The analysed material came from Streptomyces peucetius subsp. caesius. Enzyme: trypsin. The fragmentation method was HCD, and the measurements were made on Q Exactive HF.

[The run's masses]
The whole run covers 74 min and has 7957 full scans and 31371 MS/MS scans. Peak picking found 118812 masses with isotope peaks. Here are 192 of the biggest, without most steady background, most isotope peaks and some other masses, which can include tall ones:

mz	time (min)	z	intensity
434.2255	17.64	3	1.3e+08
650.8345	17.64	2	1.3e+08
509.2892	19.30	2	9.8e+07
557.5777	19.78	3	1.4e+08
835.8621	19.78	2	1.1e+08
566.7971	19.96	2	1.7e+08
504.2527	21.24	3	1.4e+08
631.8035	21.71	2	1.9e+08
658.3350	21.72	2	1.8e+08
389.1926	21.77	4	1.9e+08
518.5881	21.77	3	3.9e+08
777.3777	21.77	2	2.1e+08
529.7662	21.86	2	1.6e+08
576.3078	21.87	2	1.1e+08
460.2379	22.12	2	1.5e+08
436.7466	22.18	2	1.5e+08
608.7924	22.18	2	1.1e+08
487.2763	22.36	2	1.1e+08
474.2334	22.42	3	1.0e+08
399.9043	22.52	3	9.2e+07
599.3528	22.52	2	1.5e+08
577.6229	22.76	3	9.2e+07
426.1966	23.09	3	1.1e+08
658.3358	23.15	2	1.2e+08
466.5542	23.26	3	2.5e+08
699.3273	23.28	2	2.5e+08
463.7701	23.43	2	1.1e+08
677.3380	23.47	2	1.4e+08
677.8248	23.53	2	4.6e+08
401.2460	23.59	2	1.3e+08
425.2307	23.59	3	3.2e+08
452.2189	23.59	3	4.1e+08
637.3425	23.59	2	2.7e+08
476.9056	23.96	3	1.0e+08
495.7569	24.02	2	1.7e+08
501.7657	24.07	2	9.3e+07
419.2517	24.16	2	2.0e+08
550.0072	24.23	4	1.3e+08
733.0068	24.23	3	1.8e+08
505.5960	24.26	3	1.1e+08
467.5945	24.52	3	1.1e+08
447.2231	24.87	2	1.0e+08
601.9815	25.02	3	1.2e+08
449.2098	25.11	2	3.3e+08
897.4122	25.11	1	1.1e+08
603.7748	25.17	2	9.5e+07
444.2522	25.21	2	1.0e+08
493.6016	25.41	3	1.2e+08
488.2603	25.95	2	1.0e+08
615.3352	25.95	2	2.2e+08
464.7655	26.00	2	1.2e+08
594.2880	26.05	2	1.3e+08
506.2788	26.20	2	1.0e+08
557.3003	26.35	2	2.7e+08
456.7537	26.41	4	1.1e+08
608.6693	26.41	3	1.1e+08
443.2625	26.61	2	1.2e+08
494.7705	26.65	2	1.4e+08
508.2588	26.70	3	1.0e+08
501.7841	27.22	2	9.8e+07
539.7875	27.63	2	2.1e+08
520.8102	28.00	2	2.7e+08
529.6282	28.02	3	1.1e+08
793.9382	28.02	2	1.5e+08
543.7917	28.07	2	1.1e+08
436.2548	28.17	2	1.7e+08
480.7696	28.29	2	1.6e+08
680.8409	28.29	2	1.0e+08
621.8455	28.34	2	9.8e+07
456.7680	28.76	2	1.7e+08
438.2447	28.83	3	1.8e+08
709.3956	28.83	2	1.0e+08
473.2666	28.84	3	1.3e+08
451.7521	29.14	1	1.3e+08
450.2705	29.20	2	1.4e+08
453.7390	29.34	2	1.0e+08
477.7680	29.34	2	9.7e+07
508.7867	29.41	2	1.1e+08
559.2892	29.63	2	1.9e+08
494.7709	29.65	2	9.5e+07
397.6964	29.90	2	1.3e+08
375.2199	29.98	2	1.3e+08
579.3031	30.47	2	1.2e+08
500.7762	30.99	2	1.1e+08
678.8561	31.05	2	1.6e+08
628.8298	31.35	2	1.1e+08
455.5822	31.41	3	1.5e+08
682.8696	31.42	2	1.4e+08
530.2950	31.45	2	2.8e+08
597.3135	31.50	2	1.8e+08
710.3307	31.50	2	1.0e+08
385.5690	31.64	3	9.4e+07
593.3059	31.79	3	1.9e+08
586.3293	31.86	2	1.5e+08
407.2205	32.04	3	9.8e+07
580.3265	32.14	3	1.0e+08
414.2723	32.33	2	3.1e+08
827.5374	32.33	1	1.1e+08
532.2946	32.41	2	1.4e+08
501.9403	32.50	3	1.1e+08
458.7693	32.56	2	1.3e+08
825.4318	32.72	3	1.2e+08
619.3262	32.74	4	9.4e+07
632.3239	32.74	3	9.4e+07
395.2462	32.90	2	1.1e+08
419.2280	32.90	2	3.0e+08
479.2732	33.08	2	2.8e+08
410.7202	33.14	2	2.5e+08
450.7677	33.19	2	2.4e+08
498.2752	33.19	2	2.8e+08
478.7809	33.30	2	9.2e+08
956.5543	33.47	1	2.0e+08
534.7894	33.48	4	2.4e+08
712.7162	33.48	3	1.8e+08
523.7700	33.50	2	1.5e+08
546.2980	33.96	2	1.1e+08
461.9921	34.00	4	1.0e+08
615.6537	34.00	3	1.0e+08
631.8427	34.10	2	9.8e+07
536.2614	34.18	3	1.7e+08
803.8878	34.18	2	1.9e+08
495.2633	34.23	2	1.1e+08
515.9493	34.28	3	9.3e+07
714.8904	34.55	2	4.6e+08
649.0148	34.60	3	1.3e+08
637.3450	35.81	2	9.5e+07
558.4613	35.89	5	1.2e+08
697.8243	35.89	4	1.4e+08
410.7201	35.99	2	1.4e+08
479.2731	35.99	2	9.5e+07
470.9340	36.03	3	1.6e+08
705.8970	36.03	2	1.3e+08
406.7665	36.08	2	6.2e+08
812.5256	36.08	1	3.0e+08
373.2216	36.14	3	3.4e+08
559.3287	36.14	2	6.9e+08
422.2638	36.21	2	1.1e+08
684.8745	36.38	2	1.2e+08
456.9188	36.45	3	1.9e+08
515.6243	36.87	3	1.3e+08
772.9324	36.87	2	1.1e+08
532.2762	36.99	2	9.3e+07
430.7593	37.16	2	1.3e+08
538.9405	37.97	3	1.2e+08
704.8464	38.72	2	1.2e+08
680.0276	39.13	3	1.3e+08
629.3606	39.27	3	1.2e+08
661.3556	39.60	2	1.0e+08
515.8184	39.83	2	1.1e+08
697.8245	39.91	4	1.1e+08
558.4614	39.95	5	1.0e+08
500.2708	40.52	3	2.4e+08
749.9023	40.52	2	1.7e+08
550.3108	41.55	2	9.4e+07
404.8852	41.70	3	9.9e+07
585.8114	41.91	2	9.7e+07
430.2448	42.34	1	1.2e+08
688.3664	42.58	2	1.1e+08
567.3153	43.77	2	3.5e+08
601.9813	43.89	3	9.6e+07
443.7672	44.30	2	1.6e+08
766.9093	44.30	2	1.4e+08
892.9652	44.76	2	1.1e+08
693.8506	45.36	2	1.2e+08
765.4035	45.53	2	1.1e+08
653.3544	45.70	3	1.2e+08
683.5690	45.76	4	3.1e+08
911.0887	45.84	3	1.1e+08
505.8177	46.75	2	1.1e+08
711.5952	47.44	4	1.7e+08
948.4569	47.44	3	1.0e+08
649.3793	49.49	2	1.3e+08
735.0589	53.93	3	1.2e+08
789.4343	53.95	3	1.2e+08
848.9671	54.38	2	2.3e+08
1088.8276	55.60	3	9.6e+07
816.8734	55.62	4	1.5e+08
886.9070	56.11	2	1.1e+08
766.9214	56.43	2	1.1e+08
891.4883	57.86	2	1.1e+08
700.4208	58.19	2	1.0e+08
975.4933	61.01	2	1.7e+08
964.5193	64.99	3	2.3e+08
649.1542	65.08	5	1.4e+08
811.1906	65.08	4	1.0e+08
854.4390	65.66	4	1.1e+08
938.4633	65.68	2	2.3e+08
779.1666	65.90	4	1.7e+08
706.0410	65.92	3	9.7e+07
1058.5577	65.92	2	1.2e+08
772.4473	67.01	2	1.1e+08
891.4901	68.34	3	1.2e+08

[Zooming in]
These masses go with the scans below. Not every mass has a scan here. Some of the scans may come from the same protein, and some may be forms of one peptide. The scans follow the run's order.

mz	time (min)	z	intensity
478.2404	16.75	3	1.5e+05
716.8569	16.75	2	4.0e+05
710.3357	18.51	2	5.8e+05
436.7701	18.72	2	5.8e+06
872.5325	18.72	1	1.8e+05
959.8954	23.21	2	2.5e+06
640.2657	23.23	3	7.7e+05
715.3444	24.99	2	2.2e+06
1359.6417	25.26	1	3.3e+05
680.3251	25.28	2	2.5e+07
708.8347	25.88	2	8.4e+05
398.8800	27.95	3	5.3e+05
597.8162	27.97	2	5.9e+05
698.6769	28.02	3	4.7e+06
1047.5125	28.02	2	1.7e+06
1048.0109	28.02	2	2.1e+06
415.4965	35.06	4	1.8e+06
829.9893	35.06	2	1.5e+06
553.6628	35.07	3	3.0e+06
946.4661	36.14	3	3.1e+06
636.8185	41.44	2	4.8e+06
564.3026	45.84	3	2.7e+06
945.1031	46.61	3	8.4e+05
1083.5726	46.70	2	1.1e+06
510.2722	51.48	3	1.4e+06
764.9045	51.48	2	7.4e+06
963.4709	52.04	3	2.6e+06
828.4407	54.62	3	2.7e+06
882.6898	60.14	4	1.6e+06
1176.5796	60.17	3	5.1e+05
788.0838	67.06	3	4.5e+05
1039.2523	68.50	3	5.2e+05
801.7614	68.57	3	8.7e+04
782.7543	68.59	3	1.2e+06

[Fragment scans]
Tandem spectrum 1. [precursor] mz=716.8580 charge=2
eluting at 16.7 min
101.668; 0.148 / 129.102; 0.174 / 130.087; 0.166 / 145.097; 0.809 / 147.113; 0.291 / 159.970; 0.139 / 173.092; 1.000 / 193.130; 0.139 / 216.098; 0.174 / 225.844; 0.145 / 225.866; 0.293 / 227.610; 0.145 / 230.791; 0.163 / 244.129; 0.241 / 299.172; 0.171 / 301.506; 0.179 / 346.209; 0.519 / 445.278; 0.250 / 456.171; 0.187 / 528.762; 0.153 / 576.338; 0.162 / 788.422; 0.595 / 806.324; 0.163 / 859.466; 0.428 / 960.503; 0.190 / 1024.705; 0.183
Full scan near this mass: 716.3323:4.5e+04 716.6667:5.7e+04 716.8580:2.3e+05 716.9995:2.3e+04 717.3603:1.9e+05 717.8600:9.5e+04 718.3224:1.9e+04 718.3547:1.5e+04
Assigned peaks:
147.113 y1+
346.209 y3+
445.278 y4+
788.422 y7+
859.466 y8+
173.092 b2+
244.129 b3+
129.102 y1-H2O+
130.087 y1-NH3+
456.171 b5-NH3+
145.097 a2+
216.098 int. NT
299.172 int. QVA
Ranked matches:
1. TAADNTASQQVAQK 99%
From: GNAT family N-acetyltransferase (OGH68_06455, A0ABY6I5J0)

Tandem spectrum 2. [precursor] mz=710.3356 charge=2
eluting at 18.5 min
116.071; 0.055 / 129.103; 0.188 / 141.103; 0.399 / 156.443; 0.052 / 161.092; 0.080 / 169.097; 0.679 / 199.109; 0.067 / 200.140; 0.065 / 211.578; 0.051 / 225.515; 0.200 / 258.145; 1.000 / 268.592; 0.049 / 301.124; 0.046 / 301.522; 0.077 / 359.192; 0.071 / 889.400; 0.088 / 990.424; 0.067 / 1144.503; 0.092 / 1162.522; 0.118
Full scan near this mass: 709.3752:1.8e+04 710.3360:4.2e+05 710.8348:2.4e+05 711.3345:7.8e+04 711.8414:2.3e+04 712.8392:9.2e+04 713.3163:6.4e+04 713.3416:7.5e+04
Assigned peaks:
161.092 y2+
258.145 y3+
359.192 y4+
200.140 b2+
1162.522 b12+
1144.503 b12-H2O+
141.103 int. PA-CO
169.097 int. PA
199.109 int. TP
Ranked matches:
1. AKAATEDSDTATPAA 90%

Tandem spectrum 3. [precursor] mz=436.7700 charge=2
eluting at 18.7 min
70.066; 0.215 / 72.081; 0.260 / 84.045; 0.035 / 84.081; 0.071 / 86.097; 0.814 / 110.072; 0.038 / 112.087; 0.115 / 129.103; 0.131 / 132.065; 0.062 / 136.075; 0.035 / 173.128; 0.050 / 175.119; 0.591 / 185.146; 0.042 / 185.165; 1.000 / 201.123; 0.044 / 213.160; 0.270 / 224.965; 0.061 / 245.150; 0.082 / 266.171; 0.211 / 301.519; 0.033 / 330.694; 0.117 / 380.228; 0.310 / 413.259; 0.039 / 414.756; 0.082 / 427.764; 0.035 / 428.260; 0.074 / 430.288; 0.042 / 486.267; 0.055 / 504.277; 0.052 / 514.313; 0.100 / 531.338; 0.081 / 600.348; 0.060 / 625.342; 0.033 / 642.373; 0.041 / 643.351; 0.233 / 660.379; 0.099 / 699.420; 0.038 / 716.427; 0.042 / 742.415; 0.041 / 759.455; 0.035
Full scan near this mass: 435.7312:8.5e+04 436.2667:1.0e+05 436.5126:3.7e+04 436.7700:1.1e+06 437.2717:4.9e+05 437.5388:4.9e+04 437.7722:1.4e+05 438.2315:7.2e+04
Assigned peaks:
175.119 y1+
430.288 y3+
531.338 y4+
266.171 y4++
660.379 y5+
330.694 y5++
759.455 y6+
380.228 y6++
213.160 b2+
413.259 y3-NH3+
514.313 y4-NH3+
642.373 y5-H2O+
643.351 y5-NH3+
742.415 y6-NH3+
185.165 a2+
427.764 parent-H2O++
428.260 parent-NH3++
173.128 int. TV-CO
201.123 int. TV
486.267 int. ETVR
72.081 imm(V)
84.045 imm(E-H2O)
86.097 imm(L/I)
112.087 imm(R-NH3)
Ranked matches:
1. LVETVRR 85%
2. other 15%
From: Tetratricopeptide repeat protein (OGH68_25280, A0ABY6IBT1)

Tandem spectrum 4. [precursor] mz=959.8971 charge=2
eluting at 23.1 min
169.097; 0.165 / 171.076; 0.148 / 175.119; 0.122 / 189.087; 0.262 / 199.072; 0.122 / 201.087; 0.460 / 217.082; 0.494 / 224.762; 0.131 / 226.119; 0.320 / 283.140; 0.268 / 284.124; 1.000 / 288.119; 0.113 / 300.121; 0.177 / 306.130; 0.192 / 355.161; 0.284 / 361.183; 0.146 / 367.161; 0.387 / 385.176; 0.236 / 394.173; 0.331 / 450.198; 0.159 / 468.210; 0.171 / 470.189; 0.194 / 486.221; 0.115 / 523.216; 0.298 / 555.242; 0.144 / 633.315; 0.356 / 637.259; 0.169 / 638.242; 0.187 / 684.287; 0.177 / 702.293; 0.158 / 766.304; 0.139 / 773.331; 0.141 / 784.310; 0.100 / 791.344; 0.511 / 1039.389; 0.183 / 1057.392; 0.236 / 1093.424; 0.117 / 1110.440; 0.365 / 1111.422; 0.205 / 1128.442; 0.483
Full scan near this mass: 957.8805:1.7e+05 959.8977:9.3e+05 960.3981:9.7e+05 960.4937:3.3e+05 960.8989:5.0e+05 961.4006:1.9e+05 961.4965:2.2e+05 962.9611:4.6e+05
Assigned peaks:
306.130 y3+
791.344 y8+
283.140 b3+
784.310 b7+
1128.442 b11+
201.087 y2-H2O+
288.119 y3-H2O+
773.331 y8-H2O+
394.173 b4-NH3+
523.216 b5-NH3+
637.259 b6-H2O+
638.242 b6-NH3+
766.304 b7-H2O+
1039.389 b10-H2O+
1110.440 b11-H2O+
1111.422 b11-NH3+
169.097 int. AP
171.076 int. TS-H2O
189.087 int. TS
199.072 int. TD-H2O
217.082 int. TD
226.119 int. PQ
284.124 int. DAP
355.161 int. PQE
470.189 int. PQED
486.221 int. PADTT
Ranked matches:
1. QGPQEDEGTDAPADTTSEA 90%

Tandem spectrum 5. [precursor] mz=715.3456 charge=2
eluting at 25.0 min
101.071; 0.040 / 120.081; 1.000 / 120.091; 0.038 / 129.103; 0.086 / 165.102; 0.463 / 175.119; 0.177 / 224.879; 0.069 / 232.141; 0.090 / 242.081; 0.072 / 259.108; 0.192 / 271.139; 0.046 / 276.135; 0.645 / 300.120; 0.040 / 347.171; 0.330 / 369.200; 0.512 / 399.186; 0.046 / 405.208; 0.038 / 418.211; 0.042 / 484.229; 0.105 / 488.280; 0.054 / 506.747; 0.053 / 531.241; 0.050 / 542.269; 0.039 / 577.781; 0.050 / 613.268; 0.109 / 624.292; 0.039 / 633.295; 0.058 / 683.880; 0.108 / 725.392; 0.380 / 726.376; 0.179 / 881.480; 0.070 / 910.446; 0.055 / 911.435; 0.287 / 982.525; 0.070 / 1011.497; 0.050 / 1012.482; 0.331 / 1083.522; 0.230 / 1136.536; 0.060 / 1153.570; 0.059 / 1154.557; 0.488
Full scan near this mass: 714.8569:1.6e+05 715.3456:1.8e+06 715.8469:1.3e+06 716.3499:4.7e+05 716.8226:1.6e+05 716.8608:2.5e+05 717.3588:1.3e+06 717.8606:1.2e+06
Assigned peaks: nothing assigned
Ranked matches: none found

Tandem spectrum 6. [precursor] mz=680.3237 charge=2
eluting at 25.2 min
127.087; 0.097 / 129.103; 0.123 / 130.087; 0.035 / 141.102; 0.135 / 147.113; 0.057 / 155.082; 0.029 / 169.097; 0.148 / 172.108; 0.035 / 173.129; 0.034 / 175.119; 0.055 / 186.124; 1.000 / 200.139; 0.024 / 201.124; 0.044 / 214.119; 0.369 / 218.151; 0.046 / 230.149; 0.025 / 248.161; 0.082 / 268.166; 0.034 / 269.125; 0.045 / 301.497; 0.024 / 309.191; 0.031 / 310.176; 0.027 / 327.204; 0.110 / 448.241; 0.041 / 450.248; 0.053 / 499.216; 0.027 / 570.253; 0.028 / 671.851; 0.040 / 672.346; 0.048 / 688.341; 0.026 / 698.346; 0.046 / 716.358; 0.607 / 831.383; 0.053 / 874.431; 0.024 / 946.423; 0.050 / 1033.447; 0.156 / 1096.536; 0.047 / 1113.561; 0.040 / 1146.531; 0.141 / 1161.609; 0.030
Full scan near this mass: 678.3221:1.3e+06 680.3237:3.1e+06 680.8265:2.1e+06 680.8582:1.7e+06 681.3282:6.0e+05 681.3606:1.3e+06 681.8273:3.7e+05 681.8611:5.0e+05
Assigned peaks:
147.113 y1+
218.151 y2+
448.241 y4+
716.358 y7+
831.383 y8+
946.423 y9+
1033.447 y10+
1146.531 y11+
214.119 b2+
327.204 b3+
129.103 y1-H2O+
130.087 y1-NH3+
200.139 y2-H2O+
201.124 y2-NH3+
698.346 y7-H2O+
309.191 b3-H2O+
310.176 b3-NH3+
186.124 a2+
127.087 int. PG-CO
155.082 int. PG
269.125 int. PGN
499.216 int. PGNTE
570.253 int. PGNTEA
Ranked matches:
1. NVLSDDPGNTEAK 99%
From: Tetratricopeptide repeat protein (OGH68_25280, A0ABY6IBT1)

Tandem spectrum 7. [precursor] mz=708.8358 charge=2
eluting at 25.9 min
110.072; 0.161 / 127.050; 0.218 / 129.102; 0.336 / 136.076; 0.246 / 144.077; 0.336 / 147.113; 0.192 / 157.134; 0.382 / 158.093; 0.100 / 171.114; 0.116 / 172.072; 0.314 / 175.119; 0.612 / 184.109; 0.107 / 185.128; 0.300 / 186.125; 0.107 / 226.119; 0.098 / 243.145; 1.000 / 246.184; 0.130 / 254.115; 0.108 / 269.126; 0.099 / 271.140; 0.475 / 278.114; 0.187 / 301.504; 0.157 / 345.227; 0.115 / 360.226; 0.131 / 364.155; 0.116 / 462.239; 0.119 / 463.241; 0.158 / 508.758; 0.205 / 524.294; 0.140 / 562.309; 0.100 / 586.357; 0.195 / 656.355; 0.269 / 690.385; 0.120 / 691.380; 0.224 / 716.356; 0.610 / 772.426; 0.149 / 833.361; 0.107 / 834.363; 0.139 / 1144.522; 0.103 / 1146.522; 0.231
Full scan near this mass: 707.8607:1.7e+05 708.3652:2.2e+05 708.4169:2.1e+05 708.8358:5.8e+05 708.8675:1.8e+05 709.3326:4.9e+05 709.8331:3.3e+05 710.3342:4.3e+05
Assigned peaks:
147.113 y1+
716.356 y7+
1146.522 y11+
172.072 b1+
271.140 b2+
129.102 y1-H2O+
254.115 b2-NH3+
144.077 a1+
243.145 a2+
269.126 int. PGN
Ranked matches:
1. (cam)-NVLSDDPGNTEAK 35%
2. other 65%
From: Tetratricopeptide repeat protein (OGH68_25280, A0ABY6IBT1), if the peptide is right

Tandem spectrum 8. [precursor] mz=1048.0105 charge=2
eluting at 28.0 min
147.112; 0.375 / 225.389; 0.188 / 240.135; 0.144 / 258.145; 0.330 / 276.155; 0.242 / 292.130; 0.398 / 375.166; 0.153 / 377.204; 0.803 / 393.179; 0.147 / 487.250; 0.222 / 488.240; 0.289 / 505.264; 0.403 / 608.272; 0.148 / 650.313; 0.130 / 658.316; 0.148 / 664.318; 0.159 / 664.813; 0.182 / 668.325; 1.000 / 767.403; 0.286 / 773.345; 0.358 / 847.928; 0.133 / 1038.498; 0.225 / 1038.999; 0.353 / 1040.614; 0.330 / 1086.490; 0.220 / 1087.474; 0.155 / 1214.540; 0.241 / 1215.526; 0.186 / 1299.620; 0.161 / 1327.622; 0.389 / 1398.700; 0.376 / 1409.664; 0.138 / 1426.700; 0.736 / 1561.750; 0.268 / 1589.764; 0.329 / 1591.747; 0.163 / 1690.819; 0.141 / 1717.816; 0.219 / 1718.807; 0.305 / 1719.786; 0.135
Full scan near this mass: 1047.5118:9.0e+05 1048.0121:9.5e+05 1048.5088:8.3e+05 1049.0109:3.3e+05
Assigned peaks:
147.112 y1+
276.155 y2+
377.204 y3+
505.264 y4+
668.325 y5+
767.403 y6+
658.316 b6+
1086.490 b10+
1214.540 b11+
1327.622 b12+
664.318 b12++
1426.700 b13+
1589.764 b14+
1717.816 b15+
258.145 y2-H2O+
487.250 y4-H2O+
488.240 y4-NH3+
650.313 y5-H2O+
1409.664 b13-NH3+
1398.700 a13+
1038.498 parent-H2O++
1038.999 parent-NH3++
292.130 int. YQ
375.166 int. YQT-H2O
393.179 int. YQT
1718.807 b15+ 13C
Ranked matches:
1. EAAETRNQGEQLVYQTEK selected as M+1 99%

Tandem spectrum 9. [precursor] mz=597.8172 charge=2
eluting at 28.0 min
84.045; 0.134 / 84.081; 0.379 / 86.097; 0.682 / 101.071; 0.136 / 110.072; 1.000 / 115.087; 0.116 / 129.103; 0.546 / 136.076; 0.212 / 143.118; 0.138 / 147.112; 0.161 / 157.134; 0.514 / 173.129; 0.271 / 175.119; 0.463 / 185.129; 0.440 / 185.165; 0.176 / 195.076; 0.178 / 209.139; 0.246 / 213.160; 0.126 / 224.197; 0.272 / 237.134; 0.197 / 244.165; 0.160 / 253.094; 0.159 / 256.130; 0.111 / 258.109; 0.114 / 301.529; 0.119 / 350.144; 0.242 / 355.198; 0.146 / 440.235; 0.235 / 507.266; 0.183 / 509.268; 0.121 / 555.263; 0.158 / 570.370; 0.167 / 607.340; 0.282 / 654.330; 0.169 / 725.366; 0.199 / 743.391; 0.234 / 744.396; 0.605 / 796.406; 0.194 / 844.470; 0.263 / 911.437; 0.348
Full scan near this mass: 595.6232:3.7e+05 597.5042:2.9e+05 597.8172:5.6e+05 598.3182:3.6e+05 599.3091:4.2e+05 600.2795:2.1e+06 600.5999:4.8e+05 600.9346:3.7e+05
Assigned peaks:
175.119 y1+
440.235 y4+
555.263 y5+
654.330 y6+
725.366 y7+
796.406 y8+
911.437 y9+
185.129 b2+
157.134 a2+
185.165 int. LV-CO
213.160 int. LV
258.109 int. DAA
86.097 imm(L/I)
110.072 imm(H)
Ranked matches:
1. ALVDAAVDAHGR 99%

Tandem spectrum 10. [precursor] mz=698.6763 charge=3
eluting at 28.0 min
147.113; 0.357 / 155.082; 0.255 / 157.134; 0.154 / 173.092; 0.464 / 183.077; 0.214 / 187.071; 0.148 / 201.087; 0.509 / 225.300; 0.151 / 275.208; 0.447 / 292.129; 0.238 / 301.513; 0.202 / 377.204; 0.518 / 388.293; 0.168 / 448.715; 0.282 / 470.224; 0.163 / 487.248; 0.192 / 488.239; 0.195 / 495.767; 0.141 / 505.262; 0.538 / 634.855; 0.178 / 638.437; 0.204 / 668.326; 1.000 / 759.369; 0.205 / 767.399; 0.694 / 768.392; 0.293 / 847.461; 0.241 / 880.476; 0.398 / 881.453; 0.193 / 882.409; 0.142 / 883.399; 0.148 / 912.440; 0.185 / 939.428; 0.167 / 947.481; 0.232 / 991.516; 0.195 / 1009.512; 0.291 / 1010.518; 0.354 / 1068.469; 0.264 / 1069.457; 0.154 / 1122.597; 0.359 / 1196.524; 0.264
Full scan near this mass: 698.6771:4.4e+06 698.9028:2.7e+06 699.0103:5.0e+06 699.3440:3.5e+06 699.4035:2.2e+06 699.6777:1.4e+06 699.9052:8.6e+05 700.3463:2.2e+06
Assigned peaks:
147.113 y1+
377.204 y3+
505.262 y4+
668.326 y5+
767.399 y6+
880.476 y7+
201.087 b2+
487.248 y4-H2O+
488.239 y4-NH3+
991.516 y8-NH3+
495.767 y8-H2O++
183.077 b2-H2O+
882.409 b8-H2O+
883.399 b8-NH3+
939.428 b9-H2O+
1068.469 b10-H2O+
1069.457 b10-NH3+
1196.524 b11-H2O+
173.092 a2+
187.071 int. GE
292.129 int. YQ
Ranked matches:
1. EAAETRNQGEQLVYQTEK 90%

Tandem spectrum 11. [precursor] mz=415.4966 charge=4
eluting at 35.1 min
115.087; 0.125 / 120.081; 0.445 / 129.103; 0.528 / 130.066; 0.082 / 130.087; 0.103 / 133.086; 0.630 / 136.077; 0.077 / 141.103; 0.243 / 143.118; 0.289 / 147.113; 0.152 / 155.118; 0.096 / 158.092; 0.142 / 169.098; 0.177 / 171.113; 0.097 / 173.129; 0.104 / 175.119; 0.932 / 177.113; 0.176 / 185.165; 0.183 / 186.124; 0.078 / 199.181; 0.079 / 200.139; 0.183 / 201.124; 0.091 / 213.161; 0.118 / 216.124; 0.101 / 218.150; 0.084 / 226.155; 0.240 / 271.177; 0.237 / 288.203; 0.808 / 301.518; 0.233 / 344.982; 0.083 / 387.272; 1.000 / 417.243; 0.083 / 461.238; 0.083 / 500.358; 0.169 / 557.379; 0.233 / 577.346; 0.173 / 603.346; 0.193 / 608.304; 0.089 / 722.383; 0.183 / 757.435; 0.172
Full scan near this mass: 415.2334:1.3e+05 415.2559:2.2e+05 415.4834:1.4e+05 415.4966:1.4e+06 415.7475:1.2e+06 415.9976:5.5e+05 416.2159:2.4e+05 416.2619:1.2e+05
Assigned peaks:
175.119 y1+
288.203 y2+
387.272 y3+
500.358 y4+
557.379 y5+
608.304 b6+
158.092 y1-NH3+
271.177 y2-NH3+
141.103 int. PA-CO
143.118 int. GL-CO
169.098 int. PA
171.113 int. GL
185.165 int. LV-CO
213.161 int. LV
226.155 int. PK
120.081 imm(F)
Ranked matches:
1. KSTSFGPKPATGLVLR 90%
From: DUF1015 domain-containing protein (OGH68_07740, A0ABY6I6K4)

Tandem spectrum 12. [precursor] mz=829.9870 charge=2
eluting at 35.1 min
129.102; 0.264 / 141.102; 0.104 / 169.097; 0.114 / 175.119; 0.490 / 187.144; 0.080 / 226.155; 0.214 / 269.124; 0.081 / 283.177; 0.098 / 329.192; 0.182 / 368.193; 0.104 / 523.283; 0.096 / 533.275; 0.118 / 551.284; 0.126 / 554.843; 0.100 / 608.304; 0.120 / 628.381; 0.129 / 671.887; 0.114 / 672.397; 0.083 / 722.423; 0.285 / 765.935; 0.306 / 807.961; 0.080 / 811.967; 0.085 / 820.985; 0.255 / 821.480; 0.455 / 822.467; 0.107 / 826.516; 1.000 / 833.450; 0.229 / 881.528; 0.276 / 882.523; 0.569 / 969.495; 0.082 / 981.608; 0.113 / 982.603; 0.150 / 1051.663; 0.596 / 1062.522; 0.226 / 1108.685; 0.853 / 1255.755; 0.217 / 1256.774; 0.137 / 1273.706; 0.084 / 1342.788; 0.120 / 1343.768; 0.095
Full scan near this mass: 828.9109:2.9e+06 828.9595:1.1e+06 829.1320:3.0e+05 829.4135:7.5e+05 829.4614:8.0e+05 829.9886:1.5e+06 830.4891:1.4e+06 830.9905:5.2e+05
Assigned peaks:
175.119 y1+
826.516 y8+
1051.663 y10+
1108.685 y11+
554.843 y11++
1255.755 y12+
628.381 y12++
1342.788 y13+
722.423 y14++
765.935 y15++
551.284 b5+
608.304 b6+
833.450 b8+
533.275 b5-H2O+
820.985 parent-H2O++
141.102 int. PA-CO
169.097 int. PA
226.155 int. PK
283.177 int. GPK
821.480 parent-H2O++ 13C
Ranked matches:
1. KSTSFGPKPATGLVLR 99%
From: DUF1015 domain-containing protein (OGH68_07740, A0ABY6I6K4)

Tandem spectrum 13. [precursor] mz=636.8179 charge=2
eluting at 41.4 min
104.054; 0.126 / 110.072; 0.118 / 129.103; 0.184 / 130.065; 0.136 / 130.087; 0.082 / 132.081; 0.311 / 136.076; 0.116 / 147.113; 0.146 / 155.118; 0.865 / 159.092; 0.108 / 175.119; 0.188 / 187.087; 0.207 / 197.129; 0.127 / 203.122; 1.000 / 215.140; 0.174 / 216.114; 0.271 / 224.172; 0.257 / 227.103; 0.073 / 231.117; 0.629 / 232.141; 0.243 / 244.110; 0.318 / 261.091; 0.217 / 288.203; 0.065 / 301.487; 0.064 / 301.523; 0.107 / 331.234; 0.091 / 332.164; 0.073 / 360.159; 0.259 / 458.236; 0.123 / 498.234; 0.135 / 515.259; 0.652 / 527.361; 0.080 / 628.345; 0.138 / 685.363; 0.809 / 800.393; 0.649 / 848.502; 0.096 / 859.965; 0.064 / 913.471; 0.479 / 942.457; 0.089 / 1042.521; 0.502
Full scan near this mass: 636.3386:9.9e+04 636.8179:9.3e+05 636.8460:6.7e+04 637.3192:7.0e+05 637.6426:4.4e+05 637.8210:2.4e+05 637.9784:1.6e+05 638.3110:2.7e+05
Assigned peaks:
175.119 y1+
232.141 y2+
458.236 y4+
515.259 y5+
628.345 y6+
685.363 y7+
800.393 y8+
913.471 y9+
1042.521 y10+
231.117 b2+
360.159 b3+
498.234 y5-NH3+
203.122 a2+
332.164 a3+
227.103 int. PE
261.091 int. ME
104.054 imm(M)
Ranked matches:
1. VMEIDGLGPEGR 99%

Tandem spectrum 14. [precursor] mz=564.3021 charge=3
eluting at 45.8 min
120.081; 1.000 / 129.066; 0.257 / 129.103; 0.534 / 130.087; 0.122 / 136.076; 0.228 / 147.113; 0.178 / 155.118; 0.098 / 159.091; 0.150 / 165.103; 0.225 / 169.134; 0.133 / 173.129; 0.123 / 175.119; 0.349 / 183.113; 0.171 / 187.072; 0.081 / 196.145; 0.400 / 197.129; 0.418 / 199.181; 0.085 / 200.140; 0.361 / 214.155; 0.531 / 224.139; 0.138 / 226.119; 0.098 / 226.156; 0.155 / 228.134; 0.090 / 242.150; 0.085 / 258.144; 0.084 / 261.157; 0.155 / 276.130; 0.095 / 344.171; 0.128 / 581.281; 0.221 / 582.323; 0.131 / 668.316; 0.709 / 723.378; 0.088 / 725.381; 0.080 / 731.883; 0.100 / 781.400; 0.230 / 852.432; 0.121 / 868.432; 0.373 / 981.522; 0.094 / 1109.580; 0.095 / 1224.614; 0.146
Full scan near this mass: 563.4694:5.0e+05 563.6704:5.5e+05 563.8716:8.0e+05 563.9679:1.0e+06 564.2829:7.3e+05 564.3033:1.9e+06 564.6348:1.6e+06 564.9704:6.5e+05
Assigned peaks:
175.119 y1+
581.281 y4+
668.316 y5+
781.400 y6+
868.432 y7+
981.522 y8+
1109.580 y9+
1224.614 y10+
725.381 y12++
242.150 b2+
582.323 b5+
344.171 y2-NH3+
224.139 b2-H2O+
214.155 a2+
226.156 int. PK
258.144 int. ISG
136.076 imm(Y)
159.091 imm(W)
Ranked matches:
1. QIPKDQLSISGYWR 99%

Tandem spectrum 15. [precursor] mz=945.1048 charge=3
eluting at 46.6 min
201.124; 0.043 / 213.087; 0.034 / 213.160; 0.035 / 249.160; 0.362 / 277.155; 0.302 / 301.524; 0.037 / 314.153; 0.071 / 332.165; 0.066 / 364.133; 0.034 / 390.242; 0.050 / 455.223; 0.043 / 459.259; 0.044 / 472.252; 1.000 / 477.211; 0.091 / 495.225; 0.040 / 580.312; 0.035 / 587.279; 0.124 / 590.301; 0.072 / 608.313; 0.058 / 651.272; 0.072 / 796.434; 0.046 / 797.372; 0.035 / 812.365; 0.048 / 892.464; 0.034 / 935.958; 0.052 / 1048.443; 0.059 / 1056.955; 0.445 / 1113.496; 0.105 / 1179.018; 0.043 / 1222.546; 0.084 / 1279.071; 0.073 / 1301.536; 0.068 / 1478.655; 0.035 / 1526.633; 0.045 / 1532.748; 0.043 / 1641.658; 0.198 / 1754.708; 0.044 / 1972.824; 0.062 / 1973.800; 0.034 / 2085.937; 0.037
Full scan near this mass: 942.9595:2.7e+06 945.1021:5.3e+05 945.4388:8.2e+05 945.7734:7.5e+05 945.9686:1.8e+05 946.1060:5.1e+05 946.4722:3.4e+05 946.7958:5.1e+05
Assigned peaks:
472.252 y4+
587.279 y5+
1301.536 y12+
651.272 y12++
1056.955 y19++
1113.496 y20++
1179.018 y21++
1222.546 y22++
1279.071 y23++
277.155 b2+
390.242 b3+
608.313 b5+
1532.748 b13+
455.223 y4-NH3+
1526.633 y14-H2O+
1048.443 y19-NH3++
459.259 b4-H2O+
590.301 b5-H2O+
249.160 a2+
201.124 int. LS
213.087 int. DP
314.153 int. LSM-H2O
332.165 int. LSM
Ranked matches:
1. YLLSMLPSNNRENPPTGSC(cam)DDPAER 90%

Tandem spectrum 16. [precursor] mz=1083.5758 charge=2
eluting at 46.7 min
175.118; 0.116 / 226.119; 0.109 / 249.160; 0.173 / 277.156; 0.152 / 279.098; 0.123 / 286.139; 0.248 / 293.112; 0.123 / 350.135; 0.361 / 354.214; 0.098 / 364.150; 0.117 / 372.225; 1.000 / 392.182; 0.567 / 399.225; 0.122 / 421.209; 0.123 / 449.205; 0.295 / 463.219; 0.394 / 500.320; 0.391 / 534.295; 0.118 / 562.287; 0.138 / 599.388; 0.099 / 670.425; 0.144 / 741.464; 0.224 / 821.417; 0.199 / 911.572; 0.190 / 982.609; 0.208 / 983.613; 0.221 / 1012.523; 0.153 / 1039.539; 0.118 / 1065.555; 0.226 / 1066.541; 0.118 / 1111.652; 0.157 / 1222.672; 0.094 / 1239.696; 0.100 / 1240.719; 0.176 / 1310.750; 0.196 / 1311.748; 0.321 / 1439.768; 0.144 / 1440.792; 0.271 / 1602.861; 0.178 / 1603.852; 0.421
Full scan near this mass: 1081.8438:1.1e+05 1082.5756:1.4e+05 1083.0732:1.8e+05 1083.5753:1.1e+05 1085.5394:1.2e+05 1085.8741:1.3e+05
Assigned peaks:
372.225 y4+
500.320 y5+
599.388 y6+
670.425 y7+
741.464 y8+
911.572 y10+
982.609 y11+
1111.652 y12+
1239.696 y13+
1310.750 y14+
1439.768 y15+
1602.861 y16+
277.156 b2+
392.182 b3+
463.219 b4+
562.287 b5+
354.214 y4-H2O+
1222.672 y13-NH3+
249.160 a2+
534.295 a5+
226.119 int. PGA
279.098 int. YD
286.139 int. DAV
293.112 int. YE
350.135 int. YDA
364.150 int. YEA
449.205 int. YDAV
983.613 y11+ 13C
1311.748 y14+ 13C
1603.852 y16+ 13C
Ranked matches:
1. IYDAVYEAQEAGIAAVKPGAK selected as M+2 99%

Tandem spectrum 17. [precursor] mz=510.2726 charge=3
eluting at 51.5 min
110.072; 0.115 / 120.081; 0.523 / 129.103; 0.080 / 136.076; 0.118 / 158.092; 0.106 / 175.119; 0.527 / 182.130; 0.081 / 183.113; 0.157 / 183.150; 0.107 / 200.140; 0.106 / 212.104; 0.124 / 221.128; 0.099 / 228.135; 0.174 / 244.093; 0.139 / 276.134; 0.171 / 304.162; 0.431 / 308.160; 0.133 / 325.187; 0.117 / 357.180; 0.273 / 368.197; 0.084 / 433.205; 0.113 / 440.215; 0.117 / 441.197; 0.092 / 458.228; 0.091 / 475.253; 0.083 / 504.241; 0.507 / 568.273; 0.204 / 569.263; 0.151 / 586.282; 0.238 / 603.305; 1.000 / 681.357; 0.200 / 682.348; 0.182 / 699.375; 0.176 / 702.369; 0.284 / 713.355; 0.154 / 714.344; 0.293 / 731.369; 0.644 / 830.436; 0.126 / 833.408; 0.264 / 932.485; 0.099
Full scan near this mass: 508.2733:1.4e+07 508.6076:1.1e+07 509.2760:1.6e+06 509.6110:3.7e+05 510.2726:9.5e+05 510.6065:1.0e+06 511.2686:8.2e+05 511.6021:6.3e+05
Assigned peaks:
175.119 y1+
304.162 y2+
433.205 y3+
504.241 y4+
603.305 y5+
731.369 y6+
830.436 y7+
458.228 b4+
586.282 b5+
699.375 b6+
158.092 y1-NH3+
713.355 y6-H2O+
714.344 y6-NH3+
357.180 y6-H2O++
212.104 b2-H2O+
325.187 b3-H2O+
440.215 b4-H2O+
441.197 b4-NH3+
568.273 b5-H2O+
569.263 b5-NH3+
681.357 b6-H2O+
682.348 b6-NH3+
200.140 int. VQ-CO
228.135 int. VQ
244.093 int. DQ
Ranked matches:
1. QTLDQLVQVAEER 99%
From: Tetratricopeptide repeat protein (OGH68_25280, A0ABY6IBT1)

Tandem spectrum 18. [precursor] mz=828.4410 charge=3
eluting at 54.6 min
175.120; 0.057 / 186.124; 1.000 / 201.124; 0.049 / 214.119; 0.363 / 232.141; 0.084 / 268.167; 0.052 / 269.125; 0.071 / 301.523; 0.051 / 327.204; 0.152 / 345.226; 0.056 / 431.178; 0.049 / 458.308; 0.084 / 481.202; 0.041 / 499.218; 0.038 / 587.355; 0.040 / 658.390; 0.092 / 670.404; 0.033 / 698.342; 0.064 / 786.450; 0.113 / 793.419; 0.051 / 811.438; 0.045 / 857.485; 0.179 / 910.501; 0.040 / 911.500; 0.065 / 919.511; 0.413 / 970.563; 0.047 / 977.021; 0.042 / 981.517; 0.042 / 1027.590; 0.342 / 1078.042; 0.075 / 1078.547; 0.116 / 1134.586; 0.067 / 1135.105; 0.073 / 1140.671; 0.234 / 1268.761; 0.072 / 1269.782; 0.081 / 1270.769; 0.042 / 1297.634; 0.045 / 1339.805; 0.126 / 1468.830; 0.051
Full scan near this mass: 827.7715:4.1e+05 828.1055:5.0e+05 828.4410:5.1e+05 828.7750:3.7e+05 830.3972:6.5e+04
Assigned peaks:
175.120 y1+
232.141 y2+
345.226 y3+
458.308 y4+
587.355 y5+
658.390 y6+
786.450 y7+
857.485 y8+
970.563 y9+
1027.590 y10+
1140.671 y11+
1268.761 y12+
1339.805 y13+
670.404 y13++
1468.830 y14+
919.511 y18++
977.021 y19++
1078.042 y21++
1134.586 y22++
214.119 b2+
327.204 b3+
910.501 y18-H2O++
186.124 a2+
201.124 int. LS
269.125 int. PGN
431.178 int. LSDD
499.218 int. PGNTE
1078.547 y21++ 13C
Ranked matches:
1. NVLSDDPGNTEAKLGLAQAELLGR selected as M+2 99%
From: Tetratricopeptide repeat protein (OGH68_25280, A0ABY6IBT1)

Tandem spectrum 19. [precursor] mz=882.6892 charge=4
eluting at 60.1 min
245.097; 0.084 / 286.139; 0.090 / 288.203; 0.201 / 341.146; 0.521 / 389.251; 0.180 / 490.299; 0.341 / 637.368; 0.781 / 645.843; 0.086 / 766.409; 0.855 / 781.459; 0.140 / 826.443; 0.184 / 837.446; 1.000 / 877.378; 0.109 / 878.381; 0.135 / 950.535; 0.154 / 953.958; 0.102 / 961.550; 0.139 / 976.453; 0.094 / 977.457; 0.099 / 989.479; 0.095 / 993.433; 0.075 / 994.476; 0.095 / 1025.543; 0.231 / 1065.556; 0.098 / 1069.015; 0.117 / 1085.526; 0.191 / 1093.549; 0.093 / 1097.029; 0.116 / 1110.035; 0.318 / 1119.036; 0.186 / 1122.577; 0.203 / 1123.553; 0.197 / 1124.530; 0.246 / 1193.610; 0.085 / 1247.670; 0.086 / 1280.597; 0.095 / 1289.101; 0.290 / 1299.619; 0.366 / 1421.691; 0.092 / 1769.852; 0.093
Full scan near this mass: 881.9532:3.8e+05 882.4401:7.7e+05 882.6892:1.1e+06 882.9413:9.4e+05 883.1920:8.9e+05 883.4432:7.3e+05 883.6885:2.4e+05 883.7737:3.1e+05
Assigned peaks:
288.203 y2+
389.251 y3+
490.299 y4+
637.368 y5+
766.409 y6+
837.446 y7+
950.535 y8+
1065.556 y9+
1122.577 y10+
1193.610 y11+
645.843 y12++
826.443 b8+
1085.526 b11+
1299.619 b13+
1769.852 b17+
953.958 b18++
989.479 b19++
1119.036 b22++
1289.101 b26++
1110.035 b22-H2O++
1280.597 b26-NH3++
286.139 int. IDG
341.146 int. PAGD
Ranked matches:
1. ALEAGRIDGSDVDWVNAHATGTPAGDLAEFTTLR selected as M+1 99%

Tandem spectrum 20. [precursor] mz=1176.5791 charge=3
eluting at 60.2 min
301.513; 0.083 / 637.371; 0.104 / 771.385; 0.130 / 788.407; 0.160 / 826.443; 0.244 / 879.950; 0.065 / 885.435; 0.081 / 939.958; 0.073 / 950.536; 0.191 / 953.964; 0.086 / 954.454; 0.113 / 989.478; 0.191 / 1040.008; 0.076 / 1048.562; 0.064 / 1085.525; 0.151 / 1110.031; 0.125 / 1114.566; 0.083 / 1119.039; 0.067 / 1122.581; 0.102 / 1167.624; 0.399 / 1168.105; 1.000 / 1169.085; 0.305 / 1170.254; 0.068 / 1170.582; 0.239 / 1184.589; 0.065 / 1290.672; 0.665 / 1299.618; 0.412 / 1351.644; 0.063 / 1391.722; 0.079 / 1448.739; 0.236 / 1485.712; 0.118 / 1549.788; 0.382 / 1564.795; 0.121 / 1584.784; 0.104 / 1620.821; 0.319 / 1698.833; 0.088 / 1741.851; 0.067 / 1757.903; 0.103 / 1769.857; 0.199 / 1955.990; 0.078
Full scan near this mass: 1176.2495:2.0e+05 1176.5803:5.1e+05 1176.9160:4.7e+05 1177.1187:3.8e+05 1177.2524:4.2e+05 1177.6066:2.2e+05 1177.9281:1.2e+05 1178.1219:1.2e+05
Assigned peaks:
637.371 y5+
950.536 y8+
1122.581 y10+
1290.672 y12+
1391.722 y13+
1448.739 y14+
1549.788 y15+
1620.821 y16+
1757.903 y17+
1114.566 y21++
826.443 b8+
1085.525 b11+
1184.589 b12+
1299.618 b13+
1485.712 b14+
1584.784 b15+
1698.833 b16+
1769.857 b17+
885.435 b17++
953.964 b18++
989.478 b19++
1040.008 b20++
1119.039 b22++
1110.031 b22-H2O++
1741.851 a17+
1170.254 parent-H2O+++
1170.582 parent-NH3+++
Ranked matches:
1. ALEAGRIDGSDVDWVNAHATGTPAGDLAEFTTLR selected as M+1 90%

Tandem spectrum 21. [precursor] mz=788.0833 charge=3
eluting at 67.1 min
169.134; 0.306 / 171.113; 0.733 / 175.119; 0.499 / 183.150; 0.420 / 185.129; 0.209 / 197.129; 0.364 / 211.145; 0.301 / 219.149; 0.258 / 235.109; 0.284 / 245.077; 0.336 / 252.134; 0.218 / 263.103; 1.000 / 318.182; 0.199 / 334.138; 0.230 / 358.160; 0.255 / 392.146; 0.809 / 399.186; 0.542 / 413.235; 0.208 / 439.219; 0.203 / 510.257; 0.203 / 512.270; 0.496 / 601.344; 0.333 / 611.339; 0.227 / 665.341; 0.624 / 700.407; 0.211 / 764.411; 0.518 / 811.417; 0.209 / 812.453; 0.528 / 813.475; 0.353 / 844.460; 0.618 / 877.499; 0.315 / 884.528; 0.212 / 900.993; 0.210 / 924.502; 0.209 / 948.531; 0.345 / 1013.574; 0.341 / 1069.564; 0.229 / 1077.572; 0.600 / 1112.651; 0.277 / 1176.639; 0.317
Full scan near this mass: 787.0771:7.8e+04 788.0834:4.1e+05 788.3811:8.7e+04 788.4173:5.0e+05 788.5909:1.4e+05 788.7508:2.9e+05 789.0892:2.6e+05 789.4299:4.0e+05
Assigned peaks:
175.119 y1+
665.341 y6+
764.411 y7+
877.499 y8+
948.531 y9+
1077.572 y10+
1176.639 y11+
844.460 y16++
900.993 y17++
171.113 b2+
318.182 b3+
601.344 y6-CH4SO+
700.407 y7-CH4SO+
884.528 y9-CH4SO+
1013.574 y10-CH4SO+
1112.651 y11-CH4SO+
812.453 y16-CH4SO++
358.160 int. DEL
392.146 int. FDE
399.186 int. PTAE
512.270 int. PTAEL
611.339 int. PTAELV
Ranked matches:
1. AVFDELPTAELVEALVGGM(ox)TKR 99%

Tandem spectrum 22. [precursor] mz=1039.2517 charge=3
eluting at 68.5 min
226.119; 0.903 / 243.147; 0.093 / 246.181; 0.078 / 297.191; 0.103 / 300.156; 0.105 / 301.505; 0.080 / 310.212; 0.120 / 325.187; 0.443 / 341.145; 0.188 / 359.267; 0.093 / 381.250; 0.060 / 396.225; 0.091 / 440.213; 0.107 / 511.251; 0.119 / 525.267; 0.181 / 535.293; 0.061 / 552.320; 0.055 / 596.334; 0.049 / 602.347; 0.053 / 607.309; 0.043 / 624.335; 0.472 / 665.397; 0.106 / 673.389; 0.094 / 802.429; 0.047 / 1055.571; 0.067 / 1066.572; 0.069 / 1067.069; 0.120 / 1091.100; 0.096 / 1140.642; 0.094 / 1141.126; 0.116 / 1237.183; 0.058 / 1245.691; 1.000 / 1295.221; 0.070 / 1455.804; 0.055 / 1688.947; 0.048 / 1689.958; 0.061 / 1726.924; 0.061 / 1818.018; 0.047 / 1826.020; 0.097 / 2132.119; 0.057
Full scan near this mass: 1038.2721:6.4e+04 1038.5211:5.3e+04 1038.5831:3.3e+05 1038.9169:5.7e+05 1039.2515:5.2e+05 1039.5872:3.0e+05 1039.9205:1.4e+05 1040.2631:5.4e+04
Assigned peaks:
246.181 y2+
359.267 y3+
602.347 y6+
673.389 y7+
802.429 y8+
1455.804 y14+
1726.924 y17+
1826.020 y18+
1055.571 y21++
1091.100 y22++
1140.642 y23++
1245.691 y25++
1295.221 y26++
300.156 b3+
525.267 b5+
624.335 b6+
1237.183 y25-NH3++
607.309 b6-NH3+
226.119 int. PQ
310.212 int. VPI
325.187 int. PQV
341.145 int. DPQ
381.250 int. PIVA
440.213 int. DPQV
Ranked matches:
1. ALDPQVPIVAGNIVAAEGVRDLIEAGADIVK selected as M+2 90%

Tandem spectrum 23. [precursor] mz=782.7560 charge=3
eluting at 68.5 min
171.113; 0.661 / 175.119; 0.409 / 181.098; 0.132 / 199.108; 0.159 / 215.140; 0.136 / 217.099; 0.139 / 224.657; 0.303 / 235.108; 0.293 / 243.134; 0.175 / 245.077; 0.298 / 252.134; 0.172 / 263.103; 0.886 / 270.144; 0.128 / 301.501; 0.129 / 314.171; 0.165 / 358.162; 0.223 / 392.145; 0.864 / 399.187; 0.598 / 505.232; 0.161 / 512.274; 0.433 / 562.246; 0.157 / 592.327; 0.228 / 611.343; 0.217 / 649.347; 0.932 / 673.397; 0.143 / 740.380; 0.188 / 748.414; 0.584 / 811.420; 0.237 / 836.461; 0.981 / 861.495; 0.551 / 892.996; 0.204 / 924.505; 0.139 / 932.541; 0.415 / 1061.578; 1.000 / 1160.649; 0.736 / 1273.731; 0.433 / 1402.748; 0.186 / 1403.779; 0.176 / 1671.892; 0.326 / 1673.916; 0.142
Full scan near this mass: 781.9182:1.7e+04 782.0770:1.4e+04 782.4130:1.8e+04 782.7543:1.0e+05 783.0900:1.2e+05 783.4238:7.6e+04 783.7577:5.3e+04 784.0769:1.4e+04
Against scan 21, the neutral mass is about 15.98 Da lighter. The peaks in common include scan 21's b2+ and y1+. Moved by the same mass: scan 21's y6+ to 649.347, y7+ to 748.414, y9+ to 932.541, y10+ to 1061.578, y11+ to 1160.649.
Assigned peaks:
175.119 y1+
592.327 y5+
649.347 y6+
748.414 y7+
861.495 y8+
932.541 y9+
1061.578 y10+
1160.649 y11+
1273.731 y12+
1671.892 y16+
836.461 y16++
892.996 y17++
171.113 b2+
562.246 b5+
181.098 int. PT-H2O
199.108 int. PT
215.140 int. EL-CO
235.108 int. FD-CO
243.134 int. EL
245.077 int. DE
252.134 int. PTA-H2O
263.103 int. FD
270.144 int. PTA
314.171 int. AEL
358.162 int. DEL
392.145 int. FDE
399.187 int. PTAE
505.232 int. FDEL
512.274 int. PTAEL
611.343 int. PTAELV
Ranked matches:
1. AVFDELPTAELVEALVGGMTKR 99%

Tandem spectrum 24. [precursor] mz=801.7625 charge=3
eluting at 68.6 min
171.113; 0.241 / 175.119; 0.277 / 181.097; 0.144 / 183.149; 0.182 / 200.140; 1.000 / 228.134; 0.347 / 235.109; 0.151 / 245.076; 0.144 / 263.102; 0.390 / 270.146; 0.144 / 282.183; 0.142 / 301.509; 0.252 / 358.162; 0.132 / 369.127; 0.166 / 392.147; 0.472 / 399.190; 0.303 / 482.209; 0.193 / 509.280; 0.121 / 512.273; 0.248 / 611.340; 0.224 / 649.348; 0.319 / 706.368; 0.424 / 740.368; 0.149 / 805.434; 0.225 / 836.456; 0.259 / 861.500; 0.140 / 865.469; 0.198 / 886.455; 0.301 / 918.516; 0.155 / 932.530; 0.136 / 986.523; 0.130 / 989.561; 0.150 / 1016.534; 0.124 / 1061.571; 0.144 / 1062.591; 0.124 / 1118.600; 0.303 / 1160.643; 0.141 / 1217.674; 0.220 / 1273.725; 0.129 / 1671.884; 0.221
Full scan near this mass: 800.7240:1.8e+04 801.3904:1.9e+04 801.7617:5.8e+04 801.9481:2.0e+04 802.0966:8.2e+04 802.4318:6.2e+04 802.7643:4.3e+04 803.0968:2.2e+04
Assigned peaks:
175.119 y1+
649.348 y5+
706.368 y6+
805.434 y7+
918.516 y8+
989.561 y9+
1118.600 y10+
1217.674 y11+
171.113 b2+
270.146 int. PTA
358.162 int. DEL
392.147 int. FDE
399.190 int. PTAE
512.273 int. PTAEL
611.340 int. PTAELV
Ranked matches:
1. AVFDELPTAELVEALVGGMTK(cam)R 30%
2. AVFDELPTAELVEALVGGM(cam)TKR 5%
3. other 65%

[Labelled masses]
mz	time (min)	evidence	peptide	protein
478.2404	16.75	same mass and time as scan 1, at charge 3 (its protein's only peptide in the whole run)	TAADNTASQQVAQK	GNAT family N-acetyltransferase (A0ABY6I5J0) (rests on one peptide)
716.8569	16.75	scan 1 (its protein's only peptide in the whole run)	TAADNTASQQVAQK	GNAT family N-acetyltransferase (A0ABY6I5J0) (rests on one peptide)
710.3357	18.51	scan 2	AKAATEDSDTATPAA	-
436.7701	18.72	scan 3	LVETVRR	Tetratricopeptide repeat protein (A0ABY6IBT1)
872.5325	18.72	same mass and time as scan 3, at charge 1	LVETVRR	Tetratricopeptide repeat protein (A0ABY6IBT1)
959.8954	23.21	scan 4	QGPQEDEGTDAPADTTSEA	-
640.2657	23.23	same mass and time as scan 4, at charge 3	QGPQEDEGTDAPADTTSEA	-
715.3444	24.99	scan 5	no label	-
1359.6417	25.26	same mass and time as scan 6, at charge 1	NVLSDDPGNTEAK	Tetratricopeptide repeat protein (A0ABY6IBT1)
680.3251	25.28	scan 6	NVLSDDPGNTEAK	Tetratricopeptide repeat protein (A0ABY6IBT1)
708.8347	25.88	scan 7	(cam)-NVLSDDPGNTEAK (only a guess)	Tetratricopeptide repeat protein (A0ABY6IBT1), if the peptide is right
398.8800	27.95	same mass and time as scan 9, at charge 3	ALVDAAVDAHGR	-
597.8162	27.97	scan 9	ALVDAAVDAHGR	-
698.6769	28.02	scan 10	EAAETRNQGEQLVYQTEK	-
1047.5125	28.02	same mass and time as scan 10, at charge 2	EAAETRNQGEQLVYQTEK	-
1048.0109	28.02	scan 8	EAAETRNQGEQLVYQTEK selected as M+1	-
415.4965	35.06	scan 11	KSTSFGPKPATGLVLR	DUF1015 domain-containing protein (A0ABY6I6K4)
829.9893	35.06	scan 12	KSTSFGPKPATGLVLR	DUF1015 domain-containing protein (A0ABY6I6K4)
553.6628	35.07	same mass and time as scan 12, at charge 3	KSTSFGPKPATGLVLR	DUF1015 domain-containing protein (A0ABY6I6K4)
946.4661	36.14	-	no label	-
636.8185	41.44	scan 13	VMEIDGLGPEGR	-
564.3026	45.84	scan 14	QIPKDQLSISGYWR	-
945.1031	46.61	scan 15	YLLSMLPSNNRENPPTGSC(cam)DDPAER	-
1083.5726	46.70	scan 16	IYDAVYEAQEAGIAAVKPGAK selected as M+2	-
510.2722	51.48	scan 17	QTLDQLVQVAEER	Tetratricopeptide repeat protein (A0ABY6IBT1)
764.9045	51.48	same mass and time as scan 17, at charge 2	QTLDQLVQVAEER	Tetratricopeptide repeat protein (A0ABY6IBT1)
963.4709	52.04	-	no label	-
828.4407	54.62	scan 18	NVLSDDPGNTEAKLGLAQAELLGR selected as M+2	Tetratricopeptide repeat protein (A0ABY6IBT1)
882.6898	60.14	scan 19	ALEAGRIDGSDVDWVNAHATGTPAGDLAEFTTLR selected as M+1	-
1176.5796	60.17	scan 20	ALEAGRIDGSDVDWVNAHATGTPAGDLAEFTTLR selected as M+1	-
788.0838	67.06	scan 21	AVFDELPTAELVEALVGGM(ox)TKR	-
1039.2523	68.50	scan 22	ALDPQVPIVAGNIVAAEGVRDLIEAGADIVK selected as M+2	-
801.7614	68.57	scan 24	AVFDELPTAELVEALVGGMTK(cam)R (only a guess)	-
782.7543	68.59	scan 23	AVFDELPTAELVEALVGGMTKR	-

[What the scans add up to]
- Scans 3, 6, 17 and 18: 4 peptides of Tetratricopeptide repeat protein (OGH68_25280, A0ABY6IBT1). These scans cover residues 148-160, 211-234 and 277-283 of its 322 residues. Scan 7 may belong here too.